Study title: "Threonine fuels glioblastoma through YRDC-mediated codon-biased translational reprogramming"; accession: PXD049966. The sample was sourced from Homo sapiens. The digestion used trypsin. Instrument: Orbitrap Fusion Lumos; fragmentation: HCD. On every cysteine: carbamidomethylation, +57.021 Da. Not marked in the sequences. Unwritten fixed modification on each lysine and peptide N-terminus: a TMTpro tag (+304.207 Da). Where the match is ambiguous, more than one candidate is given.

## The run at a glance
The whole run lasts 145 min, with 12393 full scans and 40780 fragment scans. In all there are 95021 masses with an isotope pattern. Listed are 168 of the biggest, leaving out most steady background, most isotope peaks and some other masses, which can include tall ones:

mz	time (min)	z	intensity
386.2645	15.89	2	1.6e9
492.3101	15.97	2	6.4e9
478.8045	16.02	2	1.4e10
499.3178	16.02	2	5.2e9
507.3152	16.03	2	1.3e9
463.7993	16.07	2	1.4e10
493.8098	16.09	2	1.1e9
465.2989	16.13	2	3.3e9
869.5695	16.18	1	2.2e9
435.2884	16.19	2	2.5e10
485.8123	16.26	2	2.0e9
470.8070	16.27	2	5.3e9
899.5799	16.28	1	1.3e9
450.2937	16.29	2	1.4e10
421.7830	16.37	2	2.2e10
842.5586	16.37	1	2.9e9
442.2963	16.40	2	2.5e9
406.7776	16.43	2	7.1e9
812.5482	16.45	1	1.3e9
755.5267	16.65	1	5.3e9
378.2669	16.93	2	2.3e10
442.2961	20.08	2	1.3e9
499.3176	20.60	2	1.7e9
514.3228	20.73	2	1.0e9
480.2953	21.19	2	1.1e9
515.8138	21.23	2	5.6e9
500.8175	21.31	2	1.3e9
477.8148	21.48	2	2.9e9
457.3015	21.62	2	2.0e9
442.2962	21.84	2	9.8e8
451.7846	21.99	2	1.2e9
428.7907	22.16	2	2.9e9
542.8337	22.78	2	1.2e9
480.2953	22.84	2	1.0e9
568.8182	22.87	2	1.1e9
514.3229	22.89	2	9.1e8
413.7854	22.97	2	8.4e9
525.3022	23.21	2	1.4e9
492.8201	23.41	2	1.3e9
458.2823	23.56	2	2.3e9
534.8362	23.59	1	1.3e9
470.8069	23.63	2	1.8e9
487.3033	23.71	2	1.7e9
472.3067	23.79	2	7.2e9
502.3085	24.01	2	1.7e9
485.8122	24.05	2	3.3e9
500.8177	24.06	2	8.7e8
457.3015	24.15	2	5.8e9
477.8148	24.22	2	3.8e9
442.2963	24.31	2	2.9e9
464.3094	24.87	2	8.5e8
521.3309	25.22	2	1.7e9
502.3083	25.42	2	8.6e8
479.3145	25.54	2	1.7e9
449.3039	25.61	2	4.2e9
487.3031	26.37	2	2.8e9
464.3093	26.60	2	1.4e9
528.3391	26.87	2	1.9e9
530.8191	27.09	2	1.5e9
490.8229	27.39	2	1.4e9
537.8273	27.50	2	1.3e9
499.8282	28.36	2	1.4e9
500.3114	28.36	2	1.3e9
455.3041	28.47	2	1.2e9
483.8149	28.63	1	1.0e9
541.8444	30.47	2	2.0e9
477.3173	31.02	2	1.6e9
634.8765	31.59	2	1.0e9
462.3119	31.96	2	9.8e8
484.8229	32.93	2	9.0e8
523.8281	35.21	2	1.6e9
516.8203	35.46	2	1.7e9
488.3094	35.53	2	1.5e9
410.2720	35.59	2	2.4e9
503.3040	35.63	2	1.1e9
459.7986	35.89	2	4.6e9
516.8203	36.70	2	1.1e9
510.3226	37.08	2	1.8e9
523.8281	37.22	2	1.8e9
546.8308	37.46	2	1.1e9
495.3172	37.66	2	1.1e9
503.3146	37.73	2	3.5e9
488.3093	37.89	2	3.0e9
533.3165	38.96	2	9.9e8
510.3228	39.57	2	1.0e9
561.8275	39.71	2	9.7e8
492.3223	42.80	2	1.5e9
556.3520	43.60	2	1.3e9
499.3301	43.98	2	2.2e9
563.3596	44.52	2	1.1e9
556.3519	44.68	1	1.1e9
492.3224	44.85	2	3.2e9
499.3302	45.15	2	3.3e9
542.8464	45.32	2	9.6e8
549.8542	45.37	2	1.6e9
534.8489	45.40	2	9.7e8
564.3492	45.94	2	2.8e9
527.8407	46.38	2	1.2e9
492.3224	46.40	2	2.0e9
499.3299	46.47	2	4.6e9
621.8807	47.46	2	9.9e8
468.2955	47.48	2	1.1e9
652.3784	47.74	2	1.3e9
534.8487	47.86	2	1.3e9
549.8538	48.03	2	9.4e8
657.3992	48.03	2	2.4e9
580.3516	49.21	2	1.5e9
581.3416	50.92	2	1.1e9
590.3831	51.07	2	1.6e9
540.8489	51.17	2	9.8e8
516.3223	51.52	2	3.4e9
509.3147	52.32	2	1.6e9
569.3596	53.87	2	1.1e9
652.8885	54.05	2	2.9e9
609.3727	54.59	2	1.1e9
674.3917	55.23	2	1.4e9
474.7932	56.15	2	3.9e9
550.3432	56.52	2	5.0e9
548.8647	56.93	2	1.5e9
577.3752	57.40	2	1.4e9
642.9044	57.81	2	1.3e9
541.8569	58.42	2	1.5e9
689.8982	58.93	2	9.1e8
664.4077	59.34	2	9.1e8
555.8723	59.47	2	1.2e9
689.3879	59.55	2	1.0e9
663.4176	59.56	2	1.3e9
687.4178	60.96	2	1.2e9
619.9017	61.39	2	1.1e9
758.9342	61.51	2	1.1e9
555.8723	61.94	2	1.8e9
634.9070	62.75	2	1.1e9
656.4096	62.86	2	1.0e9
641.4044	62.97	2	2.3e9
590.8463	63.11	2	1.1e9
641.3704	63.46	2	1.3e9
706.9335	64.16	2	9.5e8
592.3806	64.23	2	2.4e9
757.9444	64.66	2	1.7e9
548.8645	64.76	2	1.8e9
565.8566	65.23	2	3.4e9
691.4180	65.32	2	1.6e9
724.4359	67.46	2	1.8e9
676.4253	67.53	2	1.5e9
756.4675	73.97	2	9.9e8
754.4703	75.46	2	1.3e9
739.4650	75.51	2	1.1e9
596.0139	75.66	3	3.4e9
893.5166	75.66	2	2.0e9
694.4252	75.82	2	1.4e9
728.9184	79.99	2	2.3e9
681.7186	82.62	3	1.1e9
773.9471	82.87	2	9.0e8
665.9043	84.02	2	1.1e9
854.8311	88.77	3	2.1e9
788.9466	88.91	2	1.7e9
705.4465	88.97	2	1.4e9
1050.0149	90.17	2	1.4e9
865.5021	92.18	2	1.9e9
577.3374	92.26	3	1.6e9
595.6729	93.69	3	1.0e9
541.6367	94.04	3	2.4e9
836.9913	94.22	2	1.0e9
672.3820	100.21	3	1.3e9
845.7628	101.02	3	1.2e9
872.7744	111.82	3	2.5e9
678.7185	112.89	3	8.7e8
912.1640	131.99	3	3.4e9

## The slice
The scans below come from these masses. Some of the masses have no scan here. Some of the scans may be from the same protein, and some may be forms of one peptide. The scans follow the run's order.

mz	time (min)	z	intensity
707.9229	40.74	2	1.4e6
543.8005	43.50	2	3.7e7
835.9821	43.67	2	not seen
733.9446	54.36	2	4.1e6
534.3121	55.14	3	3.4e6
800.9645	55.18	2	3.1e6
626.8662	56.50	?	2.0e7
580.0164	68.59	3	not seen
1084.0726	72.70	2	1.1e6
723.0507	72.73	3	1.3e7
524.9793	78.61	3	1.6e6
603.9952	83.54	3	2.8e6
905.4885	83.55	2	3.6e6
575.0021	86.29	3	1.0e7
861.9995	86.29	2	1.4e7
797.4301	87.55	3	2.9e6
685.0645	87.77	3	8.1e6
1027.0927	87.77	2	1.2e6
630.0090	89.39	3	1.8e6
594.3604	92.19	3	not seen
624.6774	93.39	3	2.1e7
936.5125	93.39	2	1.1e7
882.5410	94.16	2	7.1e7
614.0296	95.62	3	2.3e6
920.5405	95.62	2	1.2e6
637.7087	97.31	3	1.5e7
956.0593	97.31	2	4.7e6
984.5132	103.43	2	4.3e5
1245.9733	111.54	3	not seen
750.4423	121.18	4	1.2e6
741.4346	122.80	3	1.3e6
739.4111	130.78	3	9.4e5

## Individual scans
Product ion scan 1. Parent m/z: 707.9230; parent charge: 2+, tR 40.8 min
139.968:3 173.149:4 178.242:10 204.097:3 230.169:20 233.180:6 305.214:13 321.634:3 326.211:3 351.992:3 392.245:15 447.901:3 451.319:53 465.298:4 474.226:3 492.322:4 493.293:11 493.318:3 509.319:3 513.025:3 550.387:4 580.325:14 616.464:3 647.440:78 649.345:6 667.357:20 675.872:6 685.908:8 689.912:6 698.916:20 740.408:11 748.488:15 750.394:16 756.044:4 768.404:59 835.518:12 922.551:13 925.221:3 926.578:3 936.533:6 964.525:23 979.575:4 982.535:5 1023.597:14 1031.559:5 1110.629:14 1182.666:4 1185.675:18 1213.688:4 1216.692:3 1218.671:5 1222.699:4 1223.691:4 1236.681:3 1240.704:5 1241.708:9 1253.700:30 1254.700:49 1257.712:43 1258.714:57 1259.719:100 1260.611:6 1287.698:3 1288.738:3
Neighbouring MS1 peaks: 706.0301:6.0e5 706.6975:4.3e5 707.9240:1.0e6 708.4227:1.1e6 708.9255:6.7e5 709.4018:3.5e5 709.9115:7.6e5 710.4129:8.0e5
Assigned peaks:
305.214 → tag ion
392.245 → b_1
451.319 → y_1
465.298 → a_2
493.293 → b_2
550.387 → y_2
580.325 → b_3
647.440 → y_3
649.345 → b_4-H2O
667.357 → b_4
698.916 → parent-H2O^2+
740.408 → a_5
748.488 → y_4
750.394 → b_5-H2O
768.404 → b_5
835.518 → y_5
922.551 → y_6
936.533 → a_7
964.525 → b_7
1023.597 → y_7
Sequences that fit: {"STSSTPVK": "almost certain"}

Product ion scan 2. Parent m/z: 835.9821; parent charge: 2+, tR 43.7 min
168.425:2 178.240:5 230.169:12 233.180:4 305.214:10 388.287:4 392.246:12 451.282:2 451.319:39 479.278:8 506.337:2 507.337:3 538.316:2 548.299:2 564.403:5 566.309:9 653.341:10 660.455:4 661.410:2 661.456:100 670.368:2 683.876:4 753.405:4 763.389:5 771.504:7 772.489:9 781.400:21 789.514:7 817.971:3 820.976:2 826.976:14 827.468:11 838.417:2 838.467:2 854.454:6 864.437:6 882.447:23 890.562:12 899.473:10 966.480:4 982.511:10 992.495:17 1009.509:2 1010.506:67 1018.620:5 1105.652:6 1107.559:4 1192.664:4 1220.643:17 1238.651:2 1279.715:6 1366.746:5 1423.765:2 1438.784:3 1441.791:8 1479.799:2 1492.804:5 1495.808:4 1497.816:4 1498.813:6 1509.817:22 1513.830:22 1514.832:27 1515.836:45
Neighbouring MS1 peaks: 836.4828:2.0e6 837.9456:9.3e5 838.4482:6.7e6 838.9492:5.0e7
Assigned peaks:
305.214 → tag ion
392.246 → b_1
451.282 → a_2
451.319 → y_1
479.278 → b_2
538.316 → a_3
548.299 → b_3-H2O
564.403 → y_2
566.309 → b_3
653.341 → b_4
661.456 → y_3
753.405 → a_5
763.389 → b_5-H2O
771.504 → y_4-H2O
772.489 → y_4-NH3
781.400 → b_5
789.514 → y_4
826.976 → parent-H2O^2+
827.468 → parent-NH3^2+
854.454 → a_6
864.437 → b_6-H2O
882.447 → b_6
890.562 → y_5
982.511 → a_7
992.495 → b_7-H2O
1010.506 → b_7
1018.620 → y_6
1105.652 → y_7
1107.559 → b_8
1220.643 → b_9
1279.715 → y_9
Sequences that fit: {"SSSSQTQPLK": "almost certain"}

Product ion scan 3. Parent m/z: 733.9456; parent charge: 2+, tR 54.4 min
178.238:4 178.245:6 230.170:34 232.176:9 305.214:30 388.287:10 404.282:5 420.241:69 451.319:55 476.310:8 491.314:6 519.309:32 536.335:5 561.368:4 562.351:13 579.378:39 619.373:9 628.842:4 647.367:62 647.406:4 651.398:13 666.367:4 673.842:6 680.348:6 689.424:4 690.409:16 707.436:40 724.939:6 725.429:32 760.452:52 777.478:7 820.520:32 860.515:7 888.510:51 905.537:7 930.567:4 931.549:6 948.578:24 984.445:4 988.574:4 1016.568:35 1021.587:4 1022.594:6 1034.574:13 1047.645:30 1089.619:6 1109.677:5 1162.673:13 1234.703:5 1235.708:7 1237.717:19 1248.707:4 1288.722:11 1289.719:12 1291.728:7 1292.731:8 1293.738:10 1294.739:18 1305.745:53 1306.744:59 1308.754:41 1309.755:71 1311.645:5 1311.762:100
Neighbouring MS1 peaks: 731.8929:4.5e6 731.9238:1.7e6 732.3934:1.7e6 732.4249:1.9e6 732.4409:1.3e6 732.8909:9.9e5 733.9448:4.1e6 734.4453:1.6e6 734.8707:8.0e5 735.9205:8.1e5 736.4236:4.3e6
Assigned peaks:
305.214 → tag ion
420.241 → b_1
451.319 → y_1
491.314 → a_2
519.309 → b_2
561.368 → y_2-H2O
562.351 → y_2-NH3
579.378 → y_2
619.373 → a_3
647.367 → b_3
689.424 → y_3-H2O
690.409 → y_3-NH3
707.436 → y_3
724.939 → parent-H2O^2+
725.429 → parent-NH3^2+
760.452 → b_4
820.520 → y_4
860.515 → a_5
888.510 → b_5
931.549 → y_5-NH3
948.578 → y_5
988.574 → a_6
1016.568 → b_6
1047.645 → y_6
Sequences that fit: {"DVQLQQK": "almost certain"}

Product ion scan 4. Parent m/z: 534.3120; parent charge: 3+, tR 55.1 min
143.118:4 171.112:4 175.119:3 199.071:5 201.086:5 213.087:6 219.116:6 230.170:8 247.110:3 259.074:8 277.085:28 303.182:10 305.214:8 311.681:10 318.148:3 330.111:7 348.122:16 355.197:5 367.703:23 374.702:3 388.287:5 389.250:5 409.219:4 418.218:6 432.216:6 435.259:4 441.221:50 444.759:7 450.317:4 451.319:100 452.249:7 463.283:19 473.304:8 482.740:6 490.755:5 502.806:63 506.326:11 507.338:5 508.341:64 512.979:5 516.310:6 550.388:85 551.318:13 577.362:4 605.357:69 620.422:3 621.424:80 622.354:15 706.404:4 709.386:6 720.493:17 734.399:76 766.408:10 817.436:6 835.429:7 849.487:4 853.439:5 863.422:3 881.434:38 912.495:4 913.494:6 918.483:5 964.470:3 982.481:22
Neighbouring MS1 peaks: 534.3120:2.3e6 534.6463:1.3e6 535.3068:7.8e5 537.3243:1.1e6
Assigned peaks:
143.118 → internal VA-CO
171.112 → internal VA
201.086 → internal AE
219.116 → internal M(ox)V-CO
247.110 → internal M(ox)V
259.074 → internal EM(ox)-H2O
277.085 → internal EM(ox)
305.214 → tag ion
318.148 → internal M(ox)VA
330.111 → internal AEM(ox)-H2O
348.122 → internal AEM(ox)
451.319 → y_1
463.283 → b_2
506.326 → a_3
512.979 → parent-CH4SO^3+
516.310 → b_3-H2O
550.388 → y_2
577.362 → a_4
605.357 → b_4
621.424 → y_3
706.404 → a_5
720.493 → y_4
734.399 → b_5
817.436 → b_6-CH4SO
853.439 → a_6
863.422 → b_6-H2O
881.434 → b_6
Sequences that fit: {"GTAAEM(ox)VAVK": "almost certain"}

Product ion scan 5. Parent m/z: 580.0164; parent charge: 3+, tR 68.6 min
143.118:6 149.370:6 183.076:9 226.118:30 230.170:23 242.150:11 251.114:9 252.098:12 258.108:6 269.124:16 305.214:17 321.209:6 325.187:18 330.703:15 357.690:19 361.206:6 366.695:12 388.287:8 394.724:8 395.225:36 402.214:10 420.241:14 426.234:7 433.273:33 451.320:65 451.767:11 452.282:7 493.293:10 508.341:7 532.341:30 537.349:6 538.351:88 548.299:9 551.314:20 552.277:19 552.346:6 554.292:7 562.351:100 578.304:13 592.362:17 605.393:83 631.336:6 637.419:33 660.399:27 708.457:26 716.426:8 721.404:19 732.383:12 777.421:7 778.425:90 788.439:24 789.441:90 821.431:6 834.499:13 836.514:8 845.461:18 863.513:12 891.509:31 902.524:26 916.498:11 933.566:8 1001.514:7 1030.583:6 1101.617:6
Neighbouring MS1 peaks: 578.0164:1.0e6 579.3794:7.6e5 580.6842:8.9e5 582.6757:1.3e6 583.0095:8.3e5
Assigned peaks:
305.214 → tag ion
433.273 → b_1
451.320 → y_1
532.341 → b_2
538.351 → y_2
637.419 → y_3
660.399 → b_3
708.457 → y_4
789.441 → b_4
836.514 → y_5
902.524 → b_5
1030.583 → b_6
1101.617 → b_7
Sequences that fit: {"QVQELQAVSK": "almost certain"}

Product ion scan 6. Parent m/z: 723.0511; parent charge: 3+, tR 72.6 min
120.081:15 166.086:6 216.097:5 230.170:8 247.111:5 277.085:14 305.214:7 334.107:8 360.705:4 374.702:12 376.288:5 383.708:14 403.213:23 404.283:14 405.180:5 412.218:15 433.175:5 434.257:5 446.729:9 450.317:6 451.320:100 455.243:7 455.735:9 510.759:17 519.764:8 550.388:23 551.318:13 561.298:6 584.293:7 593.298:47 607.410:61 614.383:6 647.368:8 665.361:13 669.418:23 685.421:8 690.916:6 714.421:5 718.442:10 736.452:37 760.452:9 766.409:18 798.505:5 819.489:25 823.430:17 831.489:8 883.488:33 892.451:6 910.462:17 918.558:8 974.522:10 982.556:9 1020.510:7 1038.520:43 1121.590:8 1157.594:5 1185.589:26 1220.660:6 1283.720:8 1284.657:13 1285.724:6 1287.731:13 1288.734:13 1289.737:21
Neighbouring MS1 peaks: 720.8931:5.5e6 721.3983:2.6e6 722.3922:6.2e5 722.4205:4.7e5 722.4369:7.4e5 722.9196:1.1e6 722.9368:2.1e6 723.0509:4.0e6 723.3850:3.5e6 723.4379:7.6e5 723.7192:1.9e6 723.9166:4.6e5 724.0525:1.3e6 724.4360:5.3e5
Assigned peaks:
120.081 → imm F
216.097 → internal NT
247.111 → internal VM(ox)
277.085 → internal M(ox)E
305.214 → tag ion
334.107 → internal M(ox)EG
376.288 → a_1
404.283 → b_1
433.175 → internal VM(ox)EG
451.320 → y_1
550.388 → y_2
551.318 → b_2
607.410 → y_3
665.361 → b_3
718.442 → y_4-H2O
736.452 → y_4
766.409 → b_4
819.489 → y_5-CH4SO
823.430 → b_5
883.488 → y_5
892.451 → b_6-H2O
910.462 → b_6
918.558 → y_6-CH4SO
974.522 → b_7-CH4SO
982.556 → y_6
1020.510 → b_7-H2O
1038.520 → b_7
1121.590 → b_8-CH4SO
1157.594 → a_8
1185.589 → b_8
1220.660 → b_9-CH4SO
1284.657 → b_9
Sequences that fit: {"VM(ox)NTGSQFVM(ox)EGVK": "almost certain"}

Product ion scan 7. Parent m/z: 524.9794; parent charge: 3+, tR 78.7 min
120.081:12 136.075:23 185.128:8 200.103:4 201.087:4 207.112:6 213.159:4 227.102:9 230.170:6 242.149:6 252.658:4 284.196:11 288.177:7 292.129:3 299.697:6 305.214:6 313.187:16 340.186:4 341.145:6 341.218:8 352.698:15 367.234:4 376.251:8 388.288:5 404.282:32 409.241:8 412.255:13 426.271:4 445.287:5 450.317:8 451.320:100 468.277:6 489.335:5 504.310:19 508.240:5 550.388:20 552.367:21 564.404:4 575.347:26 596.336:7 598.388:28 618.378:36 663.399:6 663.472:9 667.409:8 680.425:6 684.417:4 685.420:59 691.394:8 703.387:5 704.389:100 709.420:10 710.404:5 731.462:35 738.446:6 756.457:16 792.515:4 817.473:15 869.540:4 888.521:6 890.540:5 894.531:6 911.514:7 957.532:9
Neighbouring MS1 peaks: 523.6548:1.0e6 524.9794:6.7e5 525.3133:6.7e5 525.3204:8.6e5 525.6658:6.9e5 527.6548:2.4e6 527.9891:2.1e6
Assigned peaks:
120.081 → imm F
185.128 → internal LA
200.103 → internal QA
201.087 → internal AE
299.697 → y_2^2+
305.214 → tag ion
376.251 → b_1
426.271 → y_5-H2O^2+
451.320 → y_1
504.310 → b_2
575.347 → b_3
598.388 → y_2
667.409 → y_3-H2O
685.420 → y_3
704.389 → b_4
738.446 → y_4-H2O
756.457 → y_4
817.473 → b_5
869.540 → y_5
957.532 → b_7-H2O
Sequences that fit: {"AQAELASFK": "almost certain"}

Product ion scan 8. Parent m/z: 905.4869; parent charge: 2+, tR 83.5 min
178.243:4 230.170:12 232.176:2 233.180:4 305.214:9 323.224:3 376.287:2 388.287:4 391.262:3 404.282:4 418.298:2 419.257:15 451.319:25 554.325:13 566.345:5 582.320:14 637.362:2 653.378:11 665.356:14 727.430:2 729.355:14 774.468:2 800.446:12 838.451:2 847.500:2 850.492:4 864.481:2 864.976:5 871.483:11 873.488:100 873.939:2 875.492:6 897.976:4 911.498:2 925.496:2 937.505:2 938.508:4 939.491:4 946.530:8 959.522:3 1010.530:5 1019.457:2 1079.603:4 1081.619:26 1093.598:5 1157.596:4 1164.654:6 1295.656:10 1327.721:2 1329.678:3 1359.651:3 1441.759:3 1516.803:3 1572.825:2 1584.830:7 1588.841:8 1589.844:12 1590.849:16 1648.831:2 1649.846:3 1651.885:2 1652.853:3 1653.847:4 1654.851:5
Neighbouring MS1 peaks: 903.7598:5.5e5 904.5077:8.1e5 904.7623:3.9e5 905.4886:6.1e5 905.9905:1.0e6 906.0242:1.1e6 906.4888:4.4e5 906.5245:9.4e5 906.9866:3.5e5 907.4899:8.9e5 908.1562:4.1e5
Assigned peaks:
305.214 → tag ion
391.262 → a_1
419.257 → b_1
451.319 → y_1
554.325 → a_2
566.345 → y_2
582.320 → b_2
653.378 → y_3
665.356 → b_3-CH4SO
729.355 → b_3
800.446 → y_4
871.483 → y_5
873.488 → parent-CH4SO^2+
875.492 → b_5-CH4SO
911.498 → a_5
939.491 → b_5
946.530 → b_6-CH4SO
1010.530 → b_6
1081.619 → y_7
1093.598 → b_7-CH4SO
1157.596 → b_7
1164.654 → y_8-CH4SO
1295.656 → b_9-CH4SO
1327.721 → y_9-CH4SO
1359.651 → b_9
Sequences that fit: {"NYM(ox)PLAFSDK": "almost certain"}

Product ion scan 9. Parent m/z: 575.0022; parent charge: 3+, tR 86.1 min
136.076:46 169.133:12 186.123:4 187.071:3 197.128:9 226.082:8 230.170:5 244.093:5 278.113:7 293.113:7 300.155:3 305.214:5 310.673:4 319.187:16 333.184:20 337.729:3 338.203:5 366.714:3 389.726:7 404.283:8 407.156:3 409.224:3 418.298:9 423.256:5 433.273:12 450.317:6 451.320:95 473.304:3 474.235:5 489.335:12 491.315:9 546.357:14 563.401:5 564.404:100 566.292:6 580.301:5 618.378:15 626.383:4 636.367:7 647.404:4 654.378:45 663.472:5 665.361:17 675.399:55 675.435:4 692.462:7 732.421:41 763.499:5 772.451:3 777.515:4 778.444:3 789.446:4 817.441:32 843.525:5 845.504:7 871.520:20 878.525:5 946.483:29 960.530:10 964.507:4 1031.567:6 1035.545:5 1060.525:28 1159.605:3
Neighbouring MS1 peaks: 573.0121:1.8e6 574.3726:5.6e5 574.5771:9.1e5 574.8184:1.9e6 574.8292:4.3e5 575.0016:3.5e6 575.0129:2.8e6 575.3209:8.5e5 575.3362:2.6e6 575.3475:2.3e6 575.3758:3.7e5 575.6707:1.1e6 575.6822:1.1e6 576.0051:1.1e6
Assigned peaks:
136.076 → imm Y
226.082 → internal EN-H2O
244.093 → internal EN
293.113 → internal YE
305.214 → tag ion
404.283 → b_1
407.156 → internal YEN
451.320 → y_1
473.304 → b_2-H2O
491.315 → b_2
564.404 → y_2
626.383 → a_3
636.367 → b_3-H2O
654.378 → b_3
663.472 → y_3
777.515 → y_4
789.446 → a_4
817.441 → b_4
946.483 → b_5
1060.525 → b_6
1159.605 → b_7
Sequences that fit: {"VSYYENVIK": "almost certain"}
Likely interfering peptide: LAENIDAQLK (3+), giving b_2 489.335, b_3 618.378, y_3 692.462, b_4 732.421, y_4 763.499, b_5 845.504, y_5 878.525, b_6 960.530, b_7 1031.567

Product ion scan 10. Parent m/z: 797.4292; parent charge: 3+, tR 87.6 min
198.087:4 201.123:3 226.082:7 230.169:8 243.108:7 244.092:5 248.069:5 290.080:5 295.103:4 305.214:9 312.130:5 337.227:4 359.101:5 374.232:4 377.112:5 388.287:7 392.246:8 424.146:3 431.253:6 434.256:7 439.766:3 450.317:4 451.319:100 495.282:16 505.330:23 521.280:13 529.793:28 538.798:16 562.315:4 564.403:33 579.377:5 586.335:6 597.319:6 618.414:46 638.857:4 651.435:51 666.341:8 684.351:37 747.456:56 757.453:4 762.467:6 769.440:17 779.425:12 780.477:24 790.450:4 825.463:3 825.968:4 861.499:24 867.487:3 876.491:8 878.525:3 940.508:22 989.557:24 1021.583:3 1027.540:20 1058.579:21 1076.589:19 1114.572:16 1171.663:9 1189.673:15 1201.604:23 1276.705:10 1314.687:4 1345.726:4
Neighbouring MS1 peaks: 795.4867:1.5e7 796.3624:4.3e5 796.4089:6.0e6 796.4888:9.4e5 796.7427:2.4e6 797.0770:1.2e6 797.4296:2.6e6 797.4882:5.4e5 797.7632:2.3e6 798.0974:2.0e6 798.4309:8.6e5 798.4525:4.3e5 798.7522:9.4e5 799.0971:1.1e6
Assigned peaks:
201.123 → internal SL
226.082 → internal EN-H2O
243.108 → internal NQ
244.092 → internal EN
248.069 → internal SC
290.080 → internal CE
305.214 → tag ion
359.101 → internal SCE-H2O
377.112 → internal SCE
392.246 → b_1
451.319 → y_1
505.330 → b_2
564.403 → y_2
618.414 → b_3
651.435 → y_3
747.456 → b_4
762.467 → y_4-H2O
780.477 → y_4
861.499 → b_5
940.508 → y_5
989.557 → b_6
1027.540 → y_6
1058.579 → b_7-H2O
1076.589 → b_7
1114.572 → y_7
1171.663 → b_8-H2O
1189.673 → b_8
1201.604 → y_8
1276.705 → b_9
1314.687 → y_9
1345.726 → b_10-H2O
Sequences that fit: {"SLLENQSLSSSCESLK": "almost certain"}

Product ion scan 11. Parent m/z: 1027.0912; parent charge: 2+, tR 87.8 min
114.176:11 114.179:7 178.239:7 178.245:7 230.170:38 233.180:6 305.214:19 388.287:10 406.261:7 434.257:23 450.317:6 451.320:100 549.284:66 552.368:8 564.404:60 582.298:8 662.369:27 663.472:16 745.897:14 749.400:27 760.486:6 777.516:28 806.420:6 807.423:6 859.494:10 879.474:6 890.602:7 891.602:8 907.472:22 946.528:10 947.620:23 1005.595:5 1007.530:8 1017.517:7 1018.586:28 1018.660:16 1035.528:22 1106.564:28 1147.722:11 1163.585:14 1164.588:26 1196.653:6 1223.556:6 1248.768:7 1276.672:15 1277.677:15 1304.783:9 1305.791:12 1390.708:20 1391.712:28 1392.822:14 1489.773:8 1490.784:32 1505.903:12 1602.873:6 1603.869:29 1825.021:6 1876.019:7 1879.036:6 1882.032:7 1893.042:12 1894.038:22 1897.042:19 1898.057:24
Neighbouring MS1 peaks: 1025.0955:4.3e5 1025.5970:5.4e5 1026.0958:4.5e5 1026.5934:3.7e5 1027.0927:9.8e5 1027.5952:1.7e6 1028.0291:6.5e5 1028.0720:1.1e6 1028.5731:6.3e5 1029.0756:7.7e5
Assigned peaks:
305.214 → tag ion
406.261 → a_1
434.257 → b_1
451.320 → y_1
549.284 → b_2
564.404 → y_2
662.369 → b_3
663.472 → y_3
749.400 → b_4
760.486 → y_4-NH3
777.516 → y_4
806.420 → b_5
807.423 → b_5 13C
879.474 → a_6
890.602 → y_5
891.602 → y_5 13C
907.472 → b_6
947.620 → y_6
1007.530 → a_7
1017.517 → b_7-H2O
1018.586 → parent-NH3^2+
1018.660 → y_7
1035.528 → b_7
1106.564 → b_8
1163.585 → b_9
1276.672 → b_10
1277.677 → b_10 13C
1304.783 → y_10
1305.791 → y_10 13C
1390.708 → b_11
1391.712 → b_11 13C
1489.773 → b_12
1602.873 → b_13
Sequences that fit: {"EDLSGTQAGLNVIK": "almost certain"}

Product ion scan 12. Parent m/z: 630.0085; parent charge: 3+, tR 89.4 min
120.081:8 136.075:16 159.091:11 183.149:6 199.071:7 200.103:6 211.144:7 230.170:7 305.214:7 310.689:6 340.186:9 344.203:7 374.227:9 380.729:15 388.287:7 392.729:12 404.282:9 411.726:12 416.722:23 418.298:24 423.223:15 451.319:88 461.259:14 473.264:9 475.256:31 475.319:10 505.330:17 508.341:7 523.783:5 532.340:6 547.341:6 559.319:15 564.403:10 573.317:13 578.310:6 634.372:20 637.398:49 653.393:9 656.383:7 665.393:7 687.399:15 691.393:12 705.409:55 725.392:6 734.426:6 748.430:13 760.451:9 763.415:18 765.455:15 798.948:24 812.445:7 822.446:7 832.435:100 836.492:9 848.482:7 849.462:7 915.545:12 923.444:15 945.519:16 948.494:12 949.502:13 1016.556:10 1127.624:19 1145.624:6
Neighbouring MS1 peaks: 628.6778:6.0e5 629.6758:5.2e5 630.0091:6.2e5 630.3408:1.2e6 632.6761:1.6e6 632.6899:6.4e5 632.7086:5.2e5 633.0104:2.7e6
Assigned peaks: no ion series assigned
Sequences that fit: no reliable match

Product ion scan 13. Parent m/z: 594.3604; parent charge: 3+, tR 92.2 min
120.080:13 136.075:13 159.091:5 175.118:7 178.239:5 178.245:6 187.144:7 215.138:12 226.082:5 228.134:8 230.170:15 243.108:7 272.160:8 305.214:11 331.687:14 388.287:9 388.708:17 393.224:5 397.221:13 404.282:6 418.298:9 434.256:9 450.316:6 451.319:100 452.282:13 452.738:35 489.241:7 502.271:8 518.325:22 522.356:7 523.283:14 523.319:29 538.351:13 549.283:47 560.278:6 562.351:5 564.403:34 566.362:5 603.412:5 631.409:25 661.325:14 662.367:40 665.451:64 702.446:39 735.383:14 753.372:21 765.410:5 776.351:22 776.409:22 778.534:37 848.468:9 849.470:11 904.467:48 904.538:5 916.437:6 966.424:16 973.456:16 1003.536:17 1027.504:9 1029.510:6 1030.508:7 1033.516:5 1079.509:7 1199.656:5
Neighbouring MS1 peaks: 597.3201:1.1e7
Assigned peaks:
187.144 → internal IT-CO
215.138 → internal IT
228.134 → internal LN
243.108 → internal NQ
305.214 → tag ion
434.256 → b_1
451.319 → y_1
549.283 → b_2
564.403 → y_2
662.367 → b_3
665.451 → y_3
776.409 → b_4
778.534 → y_4
904.467 → b_5
1003.536 → b_6
1199.656 → b_8-H2O
Sequences that fit: {"EDLNQVITIK": "almost certain"}

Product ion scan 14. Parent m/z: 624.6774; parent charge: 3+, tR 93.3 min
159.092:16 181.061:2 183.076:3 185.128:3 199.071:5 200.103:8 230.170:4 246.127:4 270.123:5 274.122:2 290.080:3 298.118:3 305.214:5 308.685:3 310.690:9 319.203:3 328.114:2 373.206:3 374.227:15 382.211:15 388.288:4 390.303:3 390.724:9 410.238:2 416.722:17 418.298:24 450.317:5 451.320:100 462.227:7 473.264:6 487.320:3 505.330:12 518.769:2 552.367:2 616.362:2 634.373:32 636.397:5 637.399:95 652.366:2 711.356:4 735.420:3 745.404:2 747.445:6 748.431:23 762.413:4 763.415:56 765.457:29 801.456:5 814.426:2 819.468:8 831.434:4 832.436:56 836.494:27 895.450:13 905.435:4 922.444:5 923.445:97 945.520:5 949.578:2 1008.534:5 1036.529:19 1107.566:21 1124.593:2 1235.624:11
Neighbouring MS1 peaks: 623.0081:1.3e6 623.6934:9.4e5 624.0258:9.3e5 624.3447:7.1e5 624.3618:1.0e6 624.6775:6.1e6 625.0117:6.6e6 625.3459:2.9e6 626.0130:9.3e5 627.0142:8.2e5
Assigned peaks:
159.092 → imm W
185.128 → internal IA
200.103 → internal AQ
246.127 → internal CI-CO
274.122 → internal CI
290.080 → internal EC
305.214 → tag ion
310.690 → y_2-NH3^2+
319.203 → y_2^2+
390.303 → a_1
410.238 → y_4-NH3^2+
418.298 → b_1
451.320 → y_1
487.320 → b_2-H2O
505.330 → b_2
616.362 → b_3-H2O
634.373 → b_3
637.399 → y_2
735.420 → a_4
745.404 → b_4-H2O
747.445 → y_3-H2O
748.431 → y_3-NH3
763.415 → b_4
765.457 → y_3
819.468 → y_4-NH3
836.494 → y_4
895.450 → a_5
905.435 → b_5-H2O
923.445 → b_5
949.578 → y_5
1008.534 → a_6
1036.529 → b_6
1107.566 → b_7
1235.624 → b_8
Sequences that fit: {"ISEECIAQWK": "almost certain"}

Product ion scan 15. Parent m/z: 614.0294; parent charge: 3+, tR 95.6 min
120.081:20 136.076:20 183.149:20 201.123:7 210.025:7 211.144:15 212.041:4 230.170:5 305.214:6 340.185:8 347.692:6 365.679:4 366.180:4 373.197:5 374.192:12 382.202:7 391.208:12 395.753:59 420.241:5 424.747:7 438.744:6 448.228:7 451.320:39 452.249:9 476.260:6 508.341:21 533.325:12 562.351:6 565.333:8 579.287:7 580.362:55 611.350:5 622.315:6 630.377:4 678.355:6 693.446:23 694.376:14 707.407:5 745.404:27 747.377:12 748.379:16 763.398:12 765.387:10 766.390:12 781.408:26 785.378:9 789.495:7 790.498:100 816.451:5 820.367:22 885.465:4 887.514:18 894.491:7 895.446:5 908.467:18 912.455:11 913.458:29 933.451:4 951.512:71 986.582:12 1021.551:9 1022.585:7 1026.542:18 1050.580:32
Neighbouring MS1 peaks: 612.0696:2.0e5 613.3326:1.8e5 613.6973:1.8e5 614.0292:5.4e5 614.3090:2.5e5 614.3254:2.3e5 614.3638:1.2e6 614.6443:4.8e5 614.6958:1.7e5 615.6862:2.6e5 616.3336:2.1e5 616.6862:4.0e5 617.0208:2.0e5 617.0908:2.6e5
Assigned peaks:
183.149 → internal PL-CO
201.123 → internal SI
211.144 → internal PL
305.214 → tag ion
340.185 → internal PLE
395.753 → y_4^2+
451.320 → y_1
452.249 → b_1
562.351 → y_2-H2O
565.333 → b_2
580.362 → y_2
630.377 → b_3-CH4SO
693.446 → y_3
694.376 → b_3
763.398 → b_4-H2O
781.408 → b_4
790.498 → y_4
887.514 → b_6-CH4SO
894.491 → b_5
951.512 → b_6
986.582 → b_7-CH4SO
1022.585 → a_7
1050.580 → b_7
Sequences that fit: {"M(ox)LESIGVPLEK": "almost certain"}

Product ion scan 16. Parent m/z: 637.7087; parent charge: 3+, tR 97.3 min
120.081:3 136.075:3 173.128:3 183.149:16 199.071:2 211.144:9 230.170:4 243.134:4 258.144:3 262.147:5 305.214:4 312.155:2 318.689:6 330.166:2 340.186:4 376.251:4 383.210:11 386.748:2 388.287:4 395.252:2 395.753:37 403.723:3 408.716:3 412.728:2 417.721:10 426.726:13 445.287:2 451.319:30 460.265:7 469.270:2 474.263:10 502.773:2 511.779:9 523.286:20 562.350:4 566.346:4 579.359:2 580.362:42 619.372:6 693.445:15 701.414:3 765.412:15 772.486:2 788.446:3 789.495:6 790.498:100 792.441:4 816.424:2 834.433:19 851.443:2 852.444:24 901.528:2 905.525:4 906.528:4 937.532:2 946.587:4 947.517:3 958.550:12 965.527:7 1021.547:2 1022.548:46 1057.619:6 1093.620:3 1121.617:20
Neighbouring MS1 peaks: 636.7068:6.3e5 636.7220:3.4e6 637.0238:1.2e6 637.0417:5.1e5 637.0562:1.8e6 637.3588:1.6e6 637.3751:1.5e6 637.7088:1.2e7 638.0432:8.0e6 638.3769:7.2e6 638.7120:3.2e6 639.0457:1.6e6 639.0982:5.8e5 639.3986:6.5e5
Compared with scan 15, the neutral mass is about 71.04 Da heavier. Recurring here: that scan's y_1, y_2, y_3, y_4 and y_4^2+. Shifted by that mass: scan 15's b_1 to 523.286 (b_2 here), b_3 to 765.412 (b_4 here), b_4 to 852.444 (b_5 here), b_5 to 965.527 (b_6 here), b_6 to 1022.548 (b_7 here).
Assigned peaks:
183.149 → internal PL-CO
211.144 → internal PL
243.134 → internal LE
258.144 → internal SIG
305.214 → tag ion
312.155 → internal LES-H2O
330.166 → internal LES
340.186 → internal PLE
376.251 → b_1
386.748 → y_4-H2O^2+
395.753 → y_4^2+
445.287 → y_5^2+
451.319 → y_1
523.286 → b_2
562.350 → y_2-H2O
580.362 → y_2
693.445 → y_3
701.414 → b_4-CH4SO
765.412 → b_4
772.486 → y_4-H2O
788.446 → b_5-CH4SO
790.498 → y_4
834.433 → b_5-H2O
852.444 → b_5
901.528 → b_6-CH4SO
937.532 → a_6
946.587 → y_6
947.517 → b_6-H2O
958.550 → b_7-CH4SO
965.527 → b_6
1022.548 → b_7
1057.619 → b_8-CH4SO
1093.620 → a_8
1121.617 → b_8
Sequences that fit: {"AM(ox)LESIGVPLEK": "almost certain"}

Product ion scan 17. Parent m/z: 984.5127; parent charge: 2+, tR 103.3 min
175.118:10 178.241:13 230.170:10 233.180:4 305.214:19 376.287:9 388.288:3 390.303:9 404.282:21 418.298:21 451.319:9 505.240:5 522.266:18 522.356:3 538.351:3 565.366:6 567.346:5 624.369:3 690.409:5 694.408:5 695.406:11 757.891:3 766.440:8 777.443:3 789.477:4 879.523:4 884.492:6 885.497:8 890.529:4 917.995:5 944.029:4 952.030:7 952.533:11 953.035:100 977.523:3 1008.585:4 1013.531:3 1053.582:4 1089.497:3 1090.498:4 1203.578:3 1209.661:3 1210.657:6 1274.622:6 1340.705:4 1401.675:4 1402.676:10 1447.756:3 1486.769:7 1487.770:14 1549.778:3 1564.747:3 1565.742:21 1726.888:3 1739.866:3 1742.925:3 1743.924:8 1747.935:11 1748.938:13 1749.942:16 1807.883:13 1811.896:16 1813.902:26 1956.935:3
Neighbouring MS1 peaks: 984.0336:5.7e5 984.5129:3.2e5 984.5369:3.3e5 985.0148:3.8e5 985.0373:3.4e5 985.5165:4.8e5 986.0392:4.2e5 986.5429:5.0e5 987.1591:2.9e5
Assigned peaks:
175.118 → y_1
305.214 → tag ion
376.287 → a_1
404.282 → b_1
505.240 → y_4-NH3
522.266 → y_4
567.346 → b_2
624.369 → b_3
695.406 → b_4
766.440 → b_5
879.523 → b_6
1089.497 → y_8
1090.498 → y_8 13C
1401.675 → y_12
1564.747 → y_13
Sequences that fit: {"VYGAAIQFYEPYSR": "almost certain"}

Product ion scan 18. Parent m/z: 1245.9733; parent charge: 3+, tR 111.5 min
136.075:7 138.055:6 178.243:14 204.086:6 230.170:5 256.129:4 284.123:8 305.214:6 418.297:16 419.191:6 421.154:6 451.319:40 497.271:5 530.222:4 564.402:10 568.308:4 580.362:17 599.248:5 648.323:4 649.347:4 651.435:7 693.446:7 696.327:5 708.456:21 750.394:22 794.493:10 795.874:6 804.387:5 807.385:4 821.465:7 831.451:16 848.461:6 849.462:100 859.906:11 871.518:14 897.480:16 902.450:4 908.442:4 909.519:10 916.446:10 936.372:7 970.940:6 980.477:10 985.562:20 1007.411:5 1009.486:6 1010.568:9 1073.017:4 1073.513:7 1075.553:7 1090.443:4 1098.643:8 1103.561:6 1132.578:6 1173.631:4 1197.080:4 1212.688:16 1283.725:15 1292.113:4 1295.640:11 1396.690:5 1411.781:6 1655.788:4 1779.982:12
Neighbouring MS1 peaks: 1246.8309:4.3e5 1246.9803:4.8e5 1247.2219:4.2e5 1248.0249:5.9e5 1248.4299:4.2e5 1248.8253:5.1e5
Assigned peaks:
136.075 → imm Y
256.129 → internal PSA
284.123 → internal PEG
305.214 → tag ion
451.319 → y_1
497.271 → internal PSALQ
564.402 → y_2
568.308 → internal PSALQA
649.347 → b_4
651.435 → y_3
708.456 → y_4
750.394 → b_5
821.465 → a_6
831.451 → b_6-H2O
849.462 → b_6
871.518 → y_5
985.562 → y_6
1075.553 → b_8
1098.643 → y_7
1132.578 → b_9
1212.688 → y_8
1283.725 → y_9
1295.640 → b_10
1396.690 → b_11
1411.781 → y_10
1655.788 → b_13
1779.982 → y_14
Sequences that fit: {"SAGETVPEGYTCVEATPSALQANLNYGSLK": "almost certain"}

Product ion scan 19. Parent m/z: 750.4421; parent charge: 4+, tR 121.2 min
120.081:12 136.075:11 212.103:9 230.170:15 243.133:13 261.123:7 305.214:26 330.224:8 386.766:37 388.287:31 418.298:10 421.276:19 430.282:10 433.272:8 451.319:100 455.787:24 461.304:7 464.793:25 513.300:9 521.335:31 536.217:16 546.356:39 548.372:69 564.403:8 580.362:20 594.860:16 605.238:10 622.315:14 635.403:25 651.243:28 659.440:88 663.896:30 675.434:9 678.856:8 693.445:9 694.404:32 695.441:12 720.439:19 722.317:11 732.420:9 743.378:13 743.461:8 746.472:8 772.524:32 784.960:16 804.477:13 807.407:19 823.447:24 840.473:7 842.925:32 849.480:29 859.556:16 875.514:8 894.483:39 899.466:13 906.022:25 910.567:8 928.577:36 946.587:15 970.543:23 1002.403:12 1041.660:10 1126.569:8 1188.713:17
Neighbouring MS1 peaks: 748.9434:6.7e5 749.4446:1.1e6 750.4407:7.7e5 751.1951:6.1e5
Assigned peaks:
243.133 → internal IE
305.214 → tag ion
433.272 → b_2
451.319 → y_1
546.356 → b_3
580.362 → y_2
659.440 → b_4
663.896 → y_6^2+
675.434 → internal ELK
694.404 → y_3
720.439 → y_7^2+
746.472 → internal ELKA
772.524 → b_5
784.960 → y_8^2+
804.477 → internal EELK
823.447 → y_4
840.473 → y_9-H2O^2+
849.480 → y_9^2+
859.556 → b_6
894.483 → y_5
906.022 → y_10^2+
928.577 → b_7-H2O
946.587 → b_7
970.543 → y_11^2+
1041.660 → b_8-H2O
1188.713 → b_9
Sequences that fit: {"GALLLSSIELEELKAENEK": "almost certain"}

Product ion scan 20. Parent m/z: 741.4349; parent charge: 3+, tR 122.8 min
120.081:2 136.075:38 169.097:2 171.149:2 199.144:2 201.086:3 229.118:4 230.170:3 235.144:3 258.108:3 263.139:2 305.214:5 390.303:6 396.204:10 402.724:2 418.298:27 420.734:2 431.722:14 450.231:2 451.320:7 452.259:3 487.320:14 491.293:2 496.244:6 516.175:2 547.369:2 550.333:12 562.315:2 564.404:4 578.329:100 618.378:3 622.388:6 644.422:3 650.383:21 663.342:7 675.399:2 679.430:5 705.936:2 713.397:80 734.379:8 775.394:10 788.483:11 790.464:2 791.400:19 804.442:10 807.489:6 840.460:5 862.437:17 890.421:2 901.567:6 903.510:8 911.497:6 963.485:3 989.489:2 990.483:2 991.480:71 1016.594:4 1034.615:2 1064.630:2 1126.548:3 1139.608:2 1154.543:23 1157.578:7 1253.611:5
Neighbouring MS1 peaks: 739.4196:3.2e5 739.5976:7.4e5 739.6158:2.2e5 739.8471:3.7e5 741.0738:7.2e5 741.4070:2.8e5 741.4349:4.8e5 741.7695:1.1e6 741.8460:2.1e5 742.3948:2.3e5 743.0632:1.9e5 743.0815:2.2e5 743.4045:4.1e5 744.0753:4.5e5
Assigned peaks:
305.214 → tag ion
451.320 → y_1
562.315 → b_2
564.404 → y_2
675.399 → b_3
679.430 → y_3
790.464 → y_4-NH3
804.442 → b_4
807.489 → y_4
903.510 → b_5
1016.594 → b_6
1034.615 → y_6
Sequences that fit: {"QELEVLTANIQDLK": "highly likely"}

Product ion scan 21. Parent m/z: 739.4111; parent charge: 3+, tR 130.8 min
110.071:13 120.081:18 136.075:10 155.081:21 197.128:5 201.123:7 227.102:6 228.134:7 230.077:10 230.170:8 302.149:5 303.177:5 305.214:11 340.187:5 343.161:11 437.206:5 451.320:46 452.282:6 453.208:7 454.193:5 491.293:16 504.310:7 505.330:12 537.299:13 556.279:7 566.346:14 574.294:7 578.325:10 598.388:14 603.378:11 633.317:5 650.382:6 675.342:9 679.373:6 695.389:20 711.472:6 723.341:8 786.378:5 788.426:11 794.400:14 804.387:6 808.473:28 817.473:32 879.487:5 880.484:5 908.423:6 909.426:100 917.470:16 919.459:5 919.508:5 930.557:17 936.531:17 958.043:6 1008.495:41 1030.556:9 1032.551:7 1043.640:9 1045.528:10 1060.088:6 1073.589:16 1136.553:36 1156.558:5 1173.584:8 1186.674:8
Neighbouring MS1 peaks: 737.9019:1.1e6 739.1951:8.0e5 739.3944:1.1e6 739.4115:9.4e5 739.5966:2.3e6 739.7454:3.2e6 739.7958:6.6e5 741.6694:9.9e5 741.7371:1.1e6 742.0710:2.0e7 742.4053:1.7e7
Assigned peaks:
303.177 → y_2
305.214 → tag ion
504.310 → b_2
556.279 → y_5-H2O
574.294 → y_5
603.378 → b_3
675.342 → y_6
788.426 → y_7
817.473 → b_5
917.470 → y_8
930.557 → b_6
1043.640 → b_7
1045.528 → y_9
1156.558 → y_10-NH3
1173.584 → y_10
Sequences that fit: {"AQVVDLLQQELTAAEQR": "almost certain"}

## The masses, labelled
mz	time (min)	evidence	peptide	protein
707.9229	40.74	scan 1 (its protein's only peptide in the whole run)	STSSTPVK	KAT14 (rests on one peptide)
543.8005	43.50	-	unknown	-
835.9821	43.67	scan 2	SSSSQTQPLK	GOLGB1
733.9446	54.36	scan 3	DVQLQQK	GOLGB1
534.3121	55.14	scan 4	GTAAEM(ox)VAVK	SCFD1
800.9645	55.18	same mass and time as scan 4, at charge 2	GTAAEM(ox)VAVK	SCFD1
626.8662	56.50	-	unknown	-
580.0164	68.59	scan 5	QVQELQAVSK	a variant or close relative of GOLGB1
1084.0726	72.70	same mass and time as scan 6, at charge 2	VM(ox)NTGSQFVM(ox)EGVK	SCFD1
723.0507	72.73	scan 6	VM(ox)NTGSQFVM(ox)EGVK	SCFD1
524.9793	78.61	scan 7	AQAELASFK	GOLGB1
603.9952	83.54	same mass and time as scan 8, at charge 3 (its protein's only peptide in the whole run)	NYM(ox)PLAFSDK	DCTN4 (rests on one peptide)
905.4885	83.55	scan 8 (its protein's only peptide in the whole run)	NYM(ox)PLAFSDK	DCTN4 (rests on one peptide)
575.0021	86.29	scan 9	VSYYENVIK	YARS1
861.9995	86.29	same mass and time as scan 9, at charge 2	VSYYENVIK	YARS1
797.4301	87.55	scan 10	SLLENQSLSSSCESLK	GOLGB1
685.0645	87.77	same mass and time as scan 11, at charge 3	EDLSGTQAGLNVIK	CFAP298
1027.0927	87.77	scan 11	EDLSGTQAGLNVIK	CFAP298
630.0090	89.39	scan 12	unknown	-
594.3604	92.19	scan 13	EDLNQVITIK	GOLGB1
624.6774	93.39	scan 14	ISEECIAQWK	YARS1
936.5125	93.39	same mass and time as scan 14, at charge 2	ISEECIAQWK	YARS1
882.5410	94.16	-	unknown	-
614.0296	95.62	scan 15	M(ox)LESIGVPLEK	YARS1
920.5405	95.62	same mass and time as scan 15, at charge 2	M(ox)LESIGVPLEK	YARS1
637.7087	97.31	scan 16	AM(ox)LESIGVPLEK	YARS1
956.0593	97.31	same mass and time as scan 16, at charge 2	AM(ox)LESIGVPLEK	YARS1
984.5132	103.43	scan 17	VYGAAIQFYEPYSR	DENND4C
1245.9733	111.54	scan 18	SAGETVPEGYTCVEATPSALQANLNYGSLK	DENND4C
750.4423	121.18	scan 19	GALLLSSIELEELKAENEK	GOLGB1
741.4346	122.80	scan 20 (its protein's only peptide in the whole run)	QELEVLTANIQDLK	SPC25 (rests on one peptide)
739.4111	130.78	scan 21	AQVVDLLQQELTAAEQR	GOLGB1

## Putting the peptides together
- Scans 2, 3, 5, 7, 10, 13, 19 and 21: 8 peptides of Golgin subfamily B member 1 (GOLGB1, Q14789) or of its close relatives.
- Scans 4 and 6: 2 peptides of Sec1 family domain-containing protein 1 (SCFD1, Q8WVM8). These scans cover residues 215-224 and 523-536 of its 642 residues.
- Scans 9, 14, 15 and 16: 4 peptides of Tyrosine--tRNA ligase, cytoplasmic (YARS1, P54577). These scans cover residues 94-114 and 497-506 of its 528 residues.
- Scans 17 and 18: 2 peptides of DENN domain-containing protein 4C (DENND4C, Q5VZ89). These scans cover residues 52-81 and 268-281 of its 1909 residues.